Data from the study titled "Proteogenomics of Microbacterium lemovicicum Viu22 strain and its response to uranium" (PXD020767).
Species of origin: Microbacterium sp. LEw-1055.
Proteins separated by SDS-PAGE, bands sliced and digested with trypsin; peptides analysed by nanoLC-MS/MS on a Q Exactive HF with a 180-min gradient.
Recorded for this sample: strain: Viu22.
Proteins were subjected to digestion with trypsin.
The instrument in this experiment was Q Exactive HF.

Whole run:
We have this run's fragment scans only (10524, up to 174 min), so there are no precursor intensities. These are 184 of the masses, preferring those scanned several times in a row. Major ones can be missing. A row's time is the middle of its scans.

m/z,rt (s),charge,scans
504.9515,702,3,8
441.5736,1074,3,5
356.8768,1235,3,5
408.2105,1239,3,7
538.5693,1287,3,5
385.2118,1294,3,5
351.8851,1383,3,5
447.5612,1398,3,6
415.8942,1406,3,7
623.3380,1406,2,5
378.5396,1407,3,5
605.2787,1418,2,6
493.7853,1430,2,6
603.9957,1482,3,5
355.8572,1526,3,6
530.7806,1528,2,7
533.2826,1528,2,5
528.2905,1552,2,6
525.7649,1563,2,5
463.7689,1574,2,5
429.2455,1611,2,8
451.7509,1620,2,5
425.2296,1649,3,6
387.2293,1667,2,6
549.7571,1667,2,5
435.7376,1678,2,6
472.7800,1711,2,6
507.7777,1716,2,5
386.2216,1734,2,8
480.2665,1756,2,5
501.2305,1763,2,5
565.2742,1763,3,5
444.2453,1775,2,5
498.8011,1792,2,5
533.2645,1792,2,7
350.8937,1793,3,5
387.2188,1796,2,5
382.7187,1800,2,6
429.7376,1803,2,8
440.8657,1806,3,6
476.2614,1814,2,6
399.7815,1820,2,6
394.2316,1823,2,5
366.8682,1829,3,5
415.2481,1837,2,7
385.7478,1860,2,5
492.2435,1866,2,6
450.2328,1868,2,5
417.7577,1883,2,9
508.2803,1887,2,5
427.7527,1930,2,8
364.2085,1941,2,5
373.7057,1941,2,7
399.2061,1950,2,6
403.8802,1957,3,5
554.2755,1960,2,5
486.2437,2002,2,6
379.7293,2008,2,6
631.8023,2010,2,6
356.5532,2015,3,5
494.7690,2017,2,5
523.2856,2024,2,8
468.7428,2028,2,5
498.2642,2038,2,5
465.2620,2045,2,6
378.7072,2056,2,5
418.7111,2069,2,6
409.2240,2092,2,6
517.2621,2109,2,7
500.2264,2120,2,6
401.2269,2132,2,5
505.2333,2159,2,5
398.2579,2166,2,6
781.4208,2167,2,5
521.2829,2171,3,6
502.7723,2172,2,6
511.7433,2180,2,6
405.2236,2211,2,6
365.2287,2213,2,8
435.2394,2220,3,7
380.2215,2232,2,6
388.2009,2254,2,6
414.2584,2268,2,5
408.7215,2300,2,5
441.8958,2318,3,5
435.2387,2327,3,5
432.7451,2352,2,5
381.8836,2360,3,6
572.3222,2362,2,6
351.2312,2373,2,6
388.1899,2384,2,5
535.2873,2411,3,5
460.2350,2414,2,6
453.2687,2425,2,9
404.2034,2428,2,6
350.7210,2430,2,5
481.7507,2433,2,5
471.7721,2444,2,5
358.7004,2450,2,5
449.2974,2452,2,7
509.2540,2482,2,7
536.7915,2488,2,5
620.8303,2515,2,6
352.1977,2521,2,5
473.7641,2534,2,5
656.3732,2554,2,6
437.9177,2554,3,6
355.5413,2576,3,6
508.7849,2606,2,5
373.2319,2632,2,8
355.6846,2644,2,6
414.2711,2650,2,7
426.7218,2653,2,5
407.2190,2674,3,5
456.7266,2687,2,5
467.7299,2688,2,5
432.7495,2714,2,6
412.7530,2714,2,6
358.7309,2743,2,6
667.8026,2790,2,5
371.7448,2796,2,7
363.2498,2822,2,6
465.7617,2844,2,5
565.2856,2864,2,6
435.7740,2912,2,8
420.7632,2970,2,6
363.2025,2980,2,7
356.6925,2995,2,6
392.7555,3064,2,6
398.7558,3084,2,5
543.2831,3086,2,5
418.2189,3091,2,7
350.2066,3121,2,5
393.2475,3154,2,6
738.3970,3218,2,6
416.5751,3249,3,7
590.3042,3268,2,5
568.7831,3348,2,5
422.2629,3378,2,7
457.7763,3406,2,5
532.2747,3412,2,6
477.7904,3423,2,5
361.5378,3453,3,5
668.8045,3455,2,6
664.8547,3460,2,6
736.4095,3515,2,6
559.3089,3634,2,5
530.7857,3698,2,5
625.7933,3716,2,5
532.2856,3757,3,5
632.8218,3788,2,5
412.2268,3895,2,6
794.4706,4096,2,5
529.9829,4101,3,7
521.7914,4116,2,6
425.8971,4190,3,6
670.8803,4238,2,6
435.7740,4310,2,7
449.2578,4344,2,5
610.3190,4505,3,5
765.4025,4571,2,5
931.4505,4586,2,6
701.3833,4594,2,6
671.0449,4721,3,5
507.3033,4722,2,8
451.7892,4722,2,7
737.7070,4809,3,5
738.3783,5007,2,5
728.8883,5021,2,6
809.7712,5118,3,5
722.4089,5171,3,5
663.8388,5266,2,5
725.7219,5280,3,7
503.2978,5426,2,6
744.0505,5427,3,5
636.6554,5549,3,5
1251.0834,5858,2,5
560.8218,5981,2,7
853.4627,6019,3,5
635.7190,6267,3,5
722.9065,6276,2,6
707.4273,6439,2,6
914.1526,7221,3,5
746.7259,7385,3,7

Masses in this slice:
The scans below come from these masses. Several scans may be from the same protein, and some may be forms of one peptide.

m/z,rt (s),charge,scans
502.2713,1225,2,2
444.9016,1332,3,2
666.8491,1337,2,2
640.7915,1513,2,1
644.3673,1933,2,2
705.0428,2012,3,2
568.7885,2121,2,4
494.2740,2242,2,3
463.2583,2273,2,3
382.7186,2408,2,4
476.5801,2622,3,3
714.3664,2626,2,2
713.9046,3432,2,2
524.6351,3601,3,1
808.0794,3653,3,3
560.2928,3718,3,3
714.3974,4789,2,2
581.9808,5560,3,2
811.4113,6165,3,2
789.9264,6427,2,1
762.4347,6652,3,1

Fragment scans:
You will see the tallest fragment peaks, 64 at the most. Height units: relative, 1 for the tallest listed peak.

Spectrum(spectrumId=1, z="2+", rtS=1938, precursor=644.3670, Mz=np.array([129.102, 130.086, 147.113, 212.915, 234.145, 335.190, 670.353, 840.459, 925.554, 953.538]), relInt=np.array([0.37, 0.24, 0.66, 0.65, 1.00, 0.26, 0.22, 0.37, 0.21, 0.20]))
Annotated peaks: 147.113 y1 +K; 234.145 y2 +S; 335.190 y3 +T; 670.353 b6; 840.459 b8 +VA; 953.538 b9 +L; 129.102 y1-H2O; 130.086 y1-NH3
Peptide call: VTTRPDVALTSK (probable, 90%)

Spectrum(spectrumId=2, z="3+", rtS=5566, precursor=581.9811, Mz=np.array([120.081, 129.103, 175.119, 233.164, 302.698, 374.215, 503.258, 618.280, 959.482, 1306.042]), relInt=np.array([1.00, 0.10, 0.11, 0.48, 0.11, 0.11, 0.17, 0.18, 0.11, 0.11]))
Annotated peaks: 175.119 y1 +R; 374.215 y4 +AGA; 503.258 y5 +E; 618.280 y6 +D; 959.482 y9 +DLI; 233.164 a2; 120.081 immonium F
Peptide call: FLPDKAIDLIDEAGAR (probable, 90%)
From: NDP-hexose 4-ketoreductase (NS220_05390, A0A147EZZ6, Microbacterium testaceum)

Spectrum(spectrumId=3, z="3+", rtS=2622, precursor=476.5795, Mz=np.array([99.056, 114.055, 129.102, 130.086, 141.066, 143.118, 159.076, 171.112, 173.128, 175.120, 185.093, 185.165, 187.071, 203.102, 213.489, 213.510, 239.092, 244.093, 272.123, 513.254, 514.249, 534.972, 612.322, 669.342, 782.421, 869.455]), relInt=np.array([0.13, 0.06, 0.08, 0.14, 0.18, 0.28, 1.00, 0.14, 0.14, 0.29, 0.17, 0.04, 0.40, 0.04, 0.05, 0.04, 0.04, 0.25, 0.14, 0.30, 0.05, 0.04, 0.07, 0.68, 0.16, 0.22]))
Annotated peaks: 175.120 y1 +R; 513.254 y4 +SNH; 612.322 y5 +V; 669.342 y6 +G; 782.421 y7 +I; 869.455 y8 +S; 187.071 b2 +DA; 244.093 b3 +G; 159.076 a2; 143.118 internal GL-CO; 171.112 internal GL; 185.093 internal TT-H2O; 203.102 internal TT
Peptide call: DAGLTTSIGVSNHR (confident, 99%)

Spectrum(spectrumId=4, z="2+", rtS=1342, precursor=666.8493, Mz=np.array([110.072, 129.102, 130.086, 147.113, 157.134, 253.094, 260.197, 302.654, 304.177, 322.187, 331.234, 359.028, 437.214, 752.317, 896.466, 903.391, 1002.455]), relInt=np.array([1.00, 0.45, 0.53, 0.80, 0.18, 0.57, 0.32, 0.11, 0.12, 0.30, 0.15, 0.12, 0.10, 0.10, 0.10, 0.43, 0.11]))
Annotated peaks: 147.113 y1 +K; 260.197 y2 +L; 331.234 y3 +A; 322.187 b3 +AIH; 437.214 b4 +D; 903.391 b8; 1002.455 b9 +V; 129.102 y1-H2O; 130.086 y1-NH3; 304.177 b3-H2O; 157.134 a2; 253.094 internal HD; 110.072 immonium H
Peptide call: AIHDHEEAVALK (confident, 99%)
From: Large ribosomal subunit protein bL9 (rplI, A0A147F0S4, Microbacterium testaceum)

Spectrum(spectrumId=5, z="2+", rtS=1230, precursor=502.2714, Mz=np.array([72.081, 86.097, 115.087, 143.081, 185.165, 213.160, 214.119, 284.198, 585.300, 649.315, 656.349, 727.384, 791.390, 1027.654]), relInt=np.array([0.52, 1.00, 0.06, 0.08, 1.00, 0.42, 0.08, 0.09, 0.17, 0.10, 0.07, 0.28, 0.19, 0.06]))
Annotated peaks: 649.315 y6; 791.390 y8 +AA; 213.160 b2 +LV; 284.198 b3 +A; 656.349 y7-CH4SO; 727.384 y8-CH4SO; 185.165 a2; 115.087 internal AA-CO; 143.081 internal AA; 214.119 internal AAA; 72.081 immonium V; 86.097 immonium L/I
Peptide call: LVAAAM[+15.9949]ANAR (probable, 90%)

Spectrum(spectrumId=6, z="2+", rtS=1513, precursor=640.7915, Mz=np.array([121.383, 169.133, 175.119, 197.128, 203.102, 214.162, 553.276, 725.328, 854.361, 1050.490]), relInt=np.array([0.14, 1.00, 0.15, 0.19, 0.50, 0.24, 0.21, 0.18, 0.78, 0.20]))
Annotated peaks: 175.119 y1 +R; 553.276 y4 +SYQ; 725.328 y6 +GD; 854.361 y7 +E; 1050.490 y9 +PV; 203.102 a2; 169.133 internal PV-CO; 197.128 internal PV
Peptide call: TEPVEGDSYQR (confident, 99%)

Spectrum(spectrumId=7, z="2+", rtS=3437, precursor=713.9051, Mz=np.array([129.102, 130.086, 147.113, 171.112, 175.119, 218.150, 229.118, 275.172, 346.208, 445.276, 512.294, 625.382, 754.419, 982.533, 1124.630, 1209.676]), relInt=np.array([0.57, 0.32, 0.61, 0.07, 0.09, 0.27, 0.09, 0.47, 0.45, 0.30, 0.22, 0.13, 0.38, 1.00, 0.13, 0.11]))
Annotated peaks: 147.113 y1 +K; 218.150 y2 +A; 275.172 y3 +G; 346.208 y4 +A; 445.276 y5 +V; 512.294 b5; 625.382 b6 +L; 754.419 b7 +E; 982.533 b9 +LD; 1209.676 b12 +VAG; 129.102 y1-H2O; 130.086 y1-NH3; 171.112 internal AV; 229.118 internal LD
Peptide call: RANAVLELDVAGAK (confident, 99%)

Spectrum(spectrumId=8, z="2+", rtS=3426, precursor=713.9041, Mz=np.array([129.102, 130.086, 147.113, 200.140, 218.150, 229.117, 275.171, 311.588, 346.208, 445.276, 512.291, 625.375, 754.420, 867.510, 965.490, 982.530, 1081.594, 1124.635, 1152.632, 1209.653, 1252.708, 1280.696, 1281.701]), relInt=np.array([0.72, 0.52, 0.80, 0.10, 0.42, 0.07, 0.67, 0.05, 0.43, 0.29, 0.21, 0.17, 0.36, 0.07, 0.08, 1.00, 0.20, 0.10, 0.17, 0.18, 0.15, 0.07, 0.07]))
Same precursor as scan 7 and at about the same time. Recurring here: that scan's b7, b9, b12, y1, y2, y3, y4 and y5.
Annotated peaks: 147.113 y1 +K; 218.150 y2 +A; 275.171 y3 +G; 346.208 y4 +A; 445.276 y5 +V; 512.291 b5; 625.375 b6 +L; 754.420 b7 +E; 867.510 b8 +L; 982.530 b9 +D; 1081.594 b10 +V; 1152.632 b11 +A; 1209.653 b12 +G; 1280.696 b13 +A; 129.102 y1-H2O; 130.086 y1-NH3; 200.140 y2-H2O; 965.490 b9-NH3; 1124.635 a11; 229.117 internal LD; 1281.701 b13 isotope
Peptide call: RANAVLELDVAGAK (confident, 99%)

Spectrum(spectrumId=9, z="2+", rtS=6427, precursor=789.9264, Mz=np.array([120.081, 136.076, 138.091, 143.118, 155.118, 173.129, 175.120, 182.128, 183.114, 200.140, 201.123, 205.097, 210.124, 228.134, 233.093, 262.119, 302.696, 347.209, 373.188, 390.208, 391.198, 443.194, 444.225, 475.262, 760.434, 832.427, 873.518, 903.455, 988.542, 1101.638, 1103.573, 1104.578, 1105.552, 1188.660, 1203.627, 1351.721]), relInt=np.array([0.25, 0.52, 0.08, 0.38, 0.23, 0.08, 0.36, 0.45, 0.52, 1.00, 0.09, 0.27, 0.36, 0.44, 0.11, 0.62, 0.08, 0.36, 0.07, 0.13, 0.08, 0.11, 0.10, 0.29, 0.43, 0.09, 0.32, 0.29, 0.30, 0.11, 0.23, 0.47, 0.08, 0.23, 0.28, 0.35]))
Annotated peaks: 175.120 y1 +R; 390.208 y4 +AGS; 760.434 y8; 873.518 y9 +L; 988.542 y10 +D; 1101.638 y11 +L; 1188.660 y12 +S; 1351.721 y13 +Y; 228.134 b2 +QV; 391.198 b3 +Y; 210.124 b2-H2O; 373.188 b3-H2O; 200.140 a2; 173.129 internal SL-CO; 183.114 internal SL-H2O; 201.123 internal SL; 136.076 immonium Y
Peptide call: QVYSLDLGSLIAGSR (confident, 99%)
From: NDP-hexose 4-ketoreductase (NS220_05390, A0A147EZZ6, Microbacterium testaceum)
Likely interfering peptide: FGGIVSLALEDAASAR, charge 2, m/z 788.92; its peaks: 205.097 b2; 262.119 b3; 475.262 y5; 903.455 y9; 1103.573 y11

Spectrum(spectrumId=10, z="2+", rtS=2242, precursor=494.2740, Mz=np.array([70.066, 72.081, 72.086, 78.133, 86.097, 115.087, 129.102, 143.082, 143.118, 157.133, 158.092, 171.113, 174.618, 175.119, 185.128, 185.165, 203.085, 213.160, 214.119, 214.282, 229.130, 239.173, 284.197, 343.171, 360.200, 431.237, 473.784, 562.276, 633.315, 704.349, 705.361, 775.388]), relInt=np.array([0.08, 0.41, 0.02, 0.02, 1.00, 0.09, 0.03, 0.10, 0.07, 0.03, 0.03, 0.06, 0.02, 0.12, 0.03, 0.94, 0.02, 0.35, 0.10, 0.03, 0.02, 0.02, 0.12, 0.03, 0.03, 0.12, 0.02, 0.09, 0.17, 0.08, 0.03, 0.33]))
Against scan 5, the neutral mass is about 15.99 Da lighter. Shared peaks include that scan's b2 and b3. Moved by the same mass: scan 5's y6 to 633.315, y8 to 775.388.
Annotated peaks: 175.119 y1 +R; 360.200 y3 +NA; 431.237 y4 +A; 562.276 y5 +M; 633.315 y6 +A; 704.349 y7 +A; 775.388 y8 +A; 213.160 b2 +LV; 284.197 b3 +A; 158.092 y1-NH3; 229.130 y2-NH3; 343.171 y3-NH3; 185.165 a2; 115.087 internal AA-CO; 143.082 internal AA; 143.118 internal VA-CO; 171.113 internal VA; 203.085 internal AM; 214.119 internal AAA; 72.081 immonium V; 86.097 immonium L/I
Peptide call: LVAAAMANAR (confident, 99%)

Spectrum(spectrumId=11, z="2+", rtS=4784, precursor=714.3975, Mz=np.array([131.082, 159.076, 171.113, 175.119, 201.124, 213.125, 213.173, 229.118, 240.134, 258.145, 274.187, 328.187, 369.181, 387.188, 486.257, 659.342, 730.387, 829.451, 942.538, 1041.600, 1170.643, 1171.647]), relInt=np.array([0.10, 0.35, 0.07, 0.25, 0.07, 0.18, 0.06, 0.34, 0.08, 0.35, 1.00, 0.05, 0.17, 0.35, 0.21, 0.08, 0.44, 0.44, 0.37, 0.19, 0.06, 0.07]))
Annotated peaks: 175.119 y1 +R; 274.187 y2 +V; 659.342 y6; 730.387 y7 +A; 829.451 y8 +V; 942.538 y9 +L; 1041.600 y10 +V; 1170.643 y11 +E; 159.076 b2 +SA; 258.145 b3 +V; 387.188 b4 +E; 486.257 b5 +V; 240.134 b3-H2O; 369.181 b4-H2O; 131.082 a2; 171.113 internal AV; 201.124 internal VE-CO; 229.118 internal VE; 328.187 internal VEV; 1171.647 y11 isotope
Peptide call: SAVEVLVANGVDVR (confident, 99%)

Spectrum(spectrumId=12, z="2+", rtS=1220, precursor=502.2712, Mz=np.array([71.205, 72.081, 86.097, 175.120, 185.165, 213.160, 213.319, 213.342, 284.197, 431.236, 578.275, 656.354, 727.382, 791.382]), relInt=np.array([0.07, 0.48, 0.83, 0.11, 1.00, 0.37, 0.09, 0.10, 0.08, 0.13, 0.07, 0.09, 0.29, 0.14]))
The same precursor as scan 5 and at about the same time. Shared peaks include scan 5's b2, b3 and y8.
Annotated peaks: 175.120 y1 +R; 431.236 y4 +ANA; 578.275 y5 +M[+15.9949]; 791.382 y8 +AAA; 213.160 b2 +LV; 284.197 b3 +A; 727.382 y8-CH4SO; 185.165 a2; 72.081 immonium V; 86.097 immonium L/I
Peptide call: LVAAAM[+15.9949]ANAR (probable, 95%)

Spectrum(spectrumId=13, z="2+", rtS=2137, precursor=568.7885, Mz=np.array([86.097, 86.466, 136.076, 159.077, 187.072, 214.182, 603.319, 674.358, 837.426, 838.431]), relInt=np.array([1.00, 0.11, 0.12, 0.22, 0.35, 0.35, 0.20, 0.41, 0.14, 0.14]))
Annotated peaks: 603.319 y5; 674.358 y6 +A; 837.426 y7 +Y; 187.072 b2 +DA; 159.077 a2; 86.097 immonium L/I; 136.076 immonium Y; 838.431 y7 isotope
Peptide call: DALYAAQTQR (probable, 90%)
From: Fumarate hydratase class II (aspA, A0A147F4C5, Microbacterium testaceum)

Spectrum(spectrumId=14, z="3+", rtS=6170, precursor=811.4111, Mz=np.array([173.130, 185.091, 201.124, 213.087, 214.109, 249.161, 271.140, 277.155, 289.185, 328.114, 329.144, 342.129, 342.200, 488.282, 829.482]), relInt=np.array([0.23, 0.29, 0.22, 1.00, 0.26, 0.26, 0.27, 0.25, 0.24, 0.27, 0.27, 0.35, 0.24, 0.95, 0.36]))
Annotated peaks: 289.185 y3 +AAK; 488.282 y5 +AQ; 829.482 y8 +DLL; 277.155 b2 +LY; 201.124 y2-NH3; 249.161 a2; 185.091 internal DP-CO; 213.087 internal DP; 271.140 internal AQA; 328.114 internal DPD; 329.144 internal QEA; 342.129 internal PDE; 342.200 internal DLL
Peptide call: LYQEALATVDPDESADLLAQAAK (possible, 60%); anything else (possible, 40%)

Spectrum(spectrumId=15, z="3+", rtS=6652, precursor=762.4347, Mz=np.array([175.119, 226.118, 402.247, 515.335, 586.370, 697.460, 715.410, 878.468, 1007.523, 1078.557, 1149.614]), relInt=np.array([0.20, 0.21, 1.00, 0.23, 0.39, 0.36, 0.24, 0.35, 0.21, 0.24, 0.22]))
Annotated peaks: 175.119 y1 +R; 402.247 y4 +GVA; 515.335 y5 +L; 586.370 y6 +A; 715.410 y7 +E; 878.468 y8 +Y; 1007.523 y9 +E; 1078.557 y10 +A; 697.460 b7; 226.118 internal PGA
Peptide call: KVSVIGLPGALTAAEYEALGVAR (probable, 90%)

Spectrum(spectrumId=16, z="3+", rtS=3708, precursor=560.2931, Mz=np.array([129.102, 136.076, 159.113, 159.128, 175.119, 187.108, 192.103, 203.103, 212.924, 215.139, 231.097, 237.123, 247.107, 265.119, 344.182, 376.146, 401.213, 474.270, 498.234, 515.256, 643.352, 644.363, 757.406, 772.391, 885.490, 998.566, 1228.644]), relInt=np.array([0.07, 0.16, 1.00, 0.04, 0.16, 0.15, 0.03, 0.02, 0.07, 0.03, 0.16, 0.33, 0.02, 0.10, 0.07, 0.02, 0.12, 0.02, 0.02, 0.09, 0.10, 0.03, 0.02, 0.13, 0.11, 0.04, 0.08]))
Annotated peaks: 175.119 y1 +R; 401.213 y3 +PE; 515.256 y4 +N; 643.352 y5 +K; 772.391 y6 +E; 885.490 y7 +L; 998.566 y8 +L; 1228.644 y10 +TE; 187.108 b2 +SV; 192.103 y3-H2O^2+; 498.234 y4-NH3; 159.113 a2; 203.103 internal TE-CO; 231.097 internal TE; 237.123 internal TY-CO; 247.107 internal TY-H2O; 265.119 internal TY; 344.182 internal TEL; 136.076 immonium Y
Peptide call: SVTYTELLEKNPER (confident, 99%)

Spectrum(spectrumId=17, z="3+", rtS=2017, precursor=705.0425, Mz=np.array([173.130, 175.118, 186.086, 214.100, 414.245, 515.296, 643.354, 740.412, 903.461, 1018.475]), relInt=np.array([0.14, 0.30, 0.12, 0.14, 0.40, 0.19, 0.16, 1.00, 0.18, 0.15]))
Annotated peaks: 175.118 y1 +R; 414.245 y4 +PAA; 515.296 y5 +T; 643.354 y6 +Q; 740.412 y7 +P; 903.461 y8 +Y; 173.130 a2
Peptide call: ISTAGRPIGGGKDYPQTPAAR (probable, 90%)

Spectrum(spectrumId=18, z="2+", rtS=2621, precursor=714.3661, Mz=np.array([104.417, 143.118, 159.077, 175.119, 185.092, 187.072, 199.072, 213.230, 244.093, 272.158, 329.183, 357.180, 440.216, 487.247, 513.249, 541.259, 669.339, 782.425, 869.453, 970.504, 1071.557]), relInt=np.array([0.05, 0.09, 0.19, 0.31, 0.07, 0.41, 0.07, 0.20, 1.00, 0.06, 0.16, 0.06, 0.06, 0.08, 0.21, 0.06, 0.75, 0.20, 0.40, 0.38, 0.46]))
The same neutral mass as scan 3, at another charge and at about the same time. Shared peaks include scan 3's b2, b3, y1, y4, y6, y7 and y8.
Annotated peaks: 175.119 y1 +R; 513.249 y4 +SNH; 669.339 y6 +GV; 782.425 y7 +I; 869.453 y8 +S; 970.504 y9 +T; 1071.557 y10 +T; 187.072 b2 +DA; 244.093 b3 +G; 357.180 b4 +L; 440.216 b5-H2O; 541.259 b6-H2O; 159.077 a2; 329.183 a4; 272.158 internal GLT
Peptide call: DAGLTTSIGVSNHR (confident, 99%)

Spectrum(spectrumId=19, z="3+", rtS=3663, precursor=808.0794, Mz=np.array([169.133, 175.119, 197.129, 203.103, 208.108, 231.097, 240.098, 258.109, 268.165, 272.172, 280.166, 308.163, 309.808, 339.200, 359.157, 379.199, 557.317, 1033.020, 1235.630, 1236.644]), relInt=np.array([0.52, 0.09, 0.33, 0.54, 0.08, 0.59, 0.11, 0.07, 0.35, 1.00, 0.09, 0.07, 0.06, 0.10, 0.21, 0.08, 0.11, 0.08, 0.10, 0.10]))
Annotated peaks: no ion series assigned
Peptide call: no confident match

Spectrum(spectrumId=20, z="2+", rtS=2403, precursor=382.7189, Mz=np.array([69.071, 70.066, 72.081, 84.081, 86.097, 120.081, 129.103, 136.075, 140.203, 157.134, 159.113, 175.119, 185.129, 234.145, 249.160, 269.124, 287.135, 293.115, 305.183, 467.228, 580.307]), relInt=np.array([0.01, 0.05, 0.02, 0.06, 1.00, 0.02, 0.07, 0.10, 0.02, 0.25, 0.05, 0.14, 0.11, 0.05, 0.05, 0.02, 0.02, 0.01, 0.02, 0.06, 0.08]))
Annotated peaks: no ion series assigned
Peptide call: unassigned

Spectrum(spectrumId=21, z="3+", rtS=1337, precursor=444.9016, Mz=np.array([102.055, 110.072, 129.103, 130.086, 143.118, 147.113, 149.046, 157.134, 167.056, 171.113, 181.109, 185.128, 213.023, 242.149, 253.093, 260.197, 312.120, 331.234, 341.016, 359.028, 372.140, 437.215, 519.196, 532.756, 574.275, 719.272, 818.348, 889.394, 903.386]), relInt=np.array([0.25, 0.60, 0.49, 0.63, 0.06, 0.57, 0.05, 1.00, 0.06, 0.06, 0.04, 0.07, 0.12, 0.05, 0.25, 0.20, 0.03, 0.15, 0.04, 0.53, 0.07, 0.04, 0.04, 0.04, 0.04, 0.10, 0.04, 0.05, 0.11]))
Same neutral mass as scan 4, at another charge and at about the same time. The peaks in common include that scan's b4, b8, y1, y2 and y3.
Annotated peaks: 147.113 y1 +K; 260.197 y2 +L; 331.234 y3 +A; 185.128 b2 +AI; 437.215 b4 +HD; 574.275 b5 +H; 903.386 b8 +EEA; 129.103 y1-H2O; 130.086 y1-NH3; 157.134 a2; 143.118 internal AV-CO; 171.113 internal AV; 242.149 internal AVA; 253.093 internal HD; 519.196 internal HDHE; 102.055 immonium E; 110.072 immonium H
Peptide call: AIHDHEEAVALK (confident, 99%)
From: Large ribosomal subunit protein bL9 (rplI, A0A147F0S4, Microbacterium testaceum)

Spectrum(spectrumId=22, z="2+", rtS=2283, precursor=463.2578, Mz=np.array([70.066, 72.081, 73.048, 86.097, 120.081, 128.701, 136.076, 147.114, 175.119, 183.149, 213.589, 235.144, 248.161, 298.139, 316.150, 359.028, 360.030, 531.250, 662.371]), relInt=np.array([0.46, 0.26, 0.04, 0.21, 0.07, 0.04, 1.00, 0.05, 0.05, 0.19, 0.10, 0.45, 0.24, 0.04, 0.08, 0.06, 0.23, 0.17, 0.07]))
Annotated peaks: no ion series assigned
Peptide call: unknown

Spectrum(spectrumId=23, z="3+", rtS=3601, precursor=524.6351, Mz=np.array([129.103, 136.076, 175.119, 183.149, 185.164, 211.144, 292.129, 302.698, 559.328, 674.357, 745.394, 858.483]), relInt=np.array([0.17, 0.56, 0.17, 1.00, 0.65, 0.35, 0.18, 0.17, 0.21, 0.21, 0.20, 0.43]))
Annotated peaks: 175.119 y1 +R; 559.328 y4 +KQQ; 674.357 y5 +D; 745.394 y6 +A; 858.483 y7 +I; 185.164 a2; 183.149 internal PI-CO; 211.144 internal PI; 292.129 internal YQ; 136.076 immonium Y
Peptide call: LVPIYQIADKQQR (probable, 90%)

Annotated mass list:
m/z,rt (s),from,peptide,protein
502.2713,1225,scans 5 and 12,LVAAAM[+15.9949]ANAR,-
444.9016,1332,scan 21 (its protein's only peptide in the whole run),AIHDHEEAVALK,rplI (rests on one peptide)
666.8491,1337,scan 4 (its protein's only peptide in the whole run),AIHDHEEAVALK,rplI (rests on one peptide)
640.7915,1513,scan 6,TEPVEGDSYQR,-
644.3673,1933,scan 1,VTTRPDVALTSK,-
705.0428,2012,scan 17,ISTAGRPIGGGKDYPQTPAAR,-
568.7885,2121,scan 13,DALYAAQTQR,aspA
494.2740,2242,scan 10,LVAAAMANAR,-
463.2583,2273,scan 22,not assigned,-
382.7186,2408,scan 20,not assigned,-
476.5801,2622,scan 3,DAGLTTSIGVSNHR,-
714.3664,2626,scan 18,DAGLTTSIGVSNHR,-
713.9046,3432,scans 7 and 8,RANAVLELDVAGAK,-
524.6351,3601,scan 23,LVPIYQIADKQQR,-
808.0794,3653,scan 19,not assigned,-
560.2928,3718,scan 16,SVTYTELLEKNPER,-
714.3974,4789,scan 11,SAVEVLVANGVDVR,-
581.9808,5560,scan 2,FLPDKAIDLIDEAGAR,NDP-hexose 4-ketoreductase (A0A147EZZ6)
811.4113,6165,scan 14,LYQEALATVDPDESADLLAQAAK (uncertain),-
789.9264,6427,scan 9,QVYSLDLGSLIAGSR,NDP-hexose 4-ketoreductase (A0A147EZZ6)
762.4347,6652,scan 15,KVSVIGLPGALTAAEYEALGVAR,-

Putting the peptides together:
- Scans 2 and 9: 2 peptides of NDP-hexose 4-ketoreductase (NS220_05390, A0A147EZZ6, Microbacterium testaceum). These scans cover residues 247-261 and 395-410 of its 841 residues.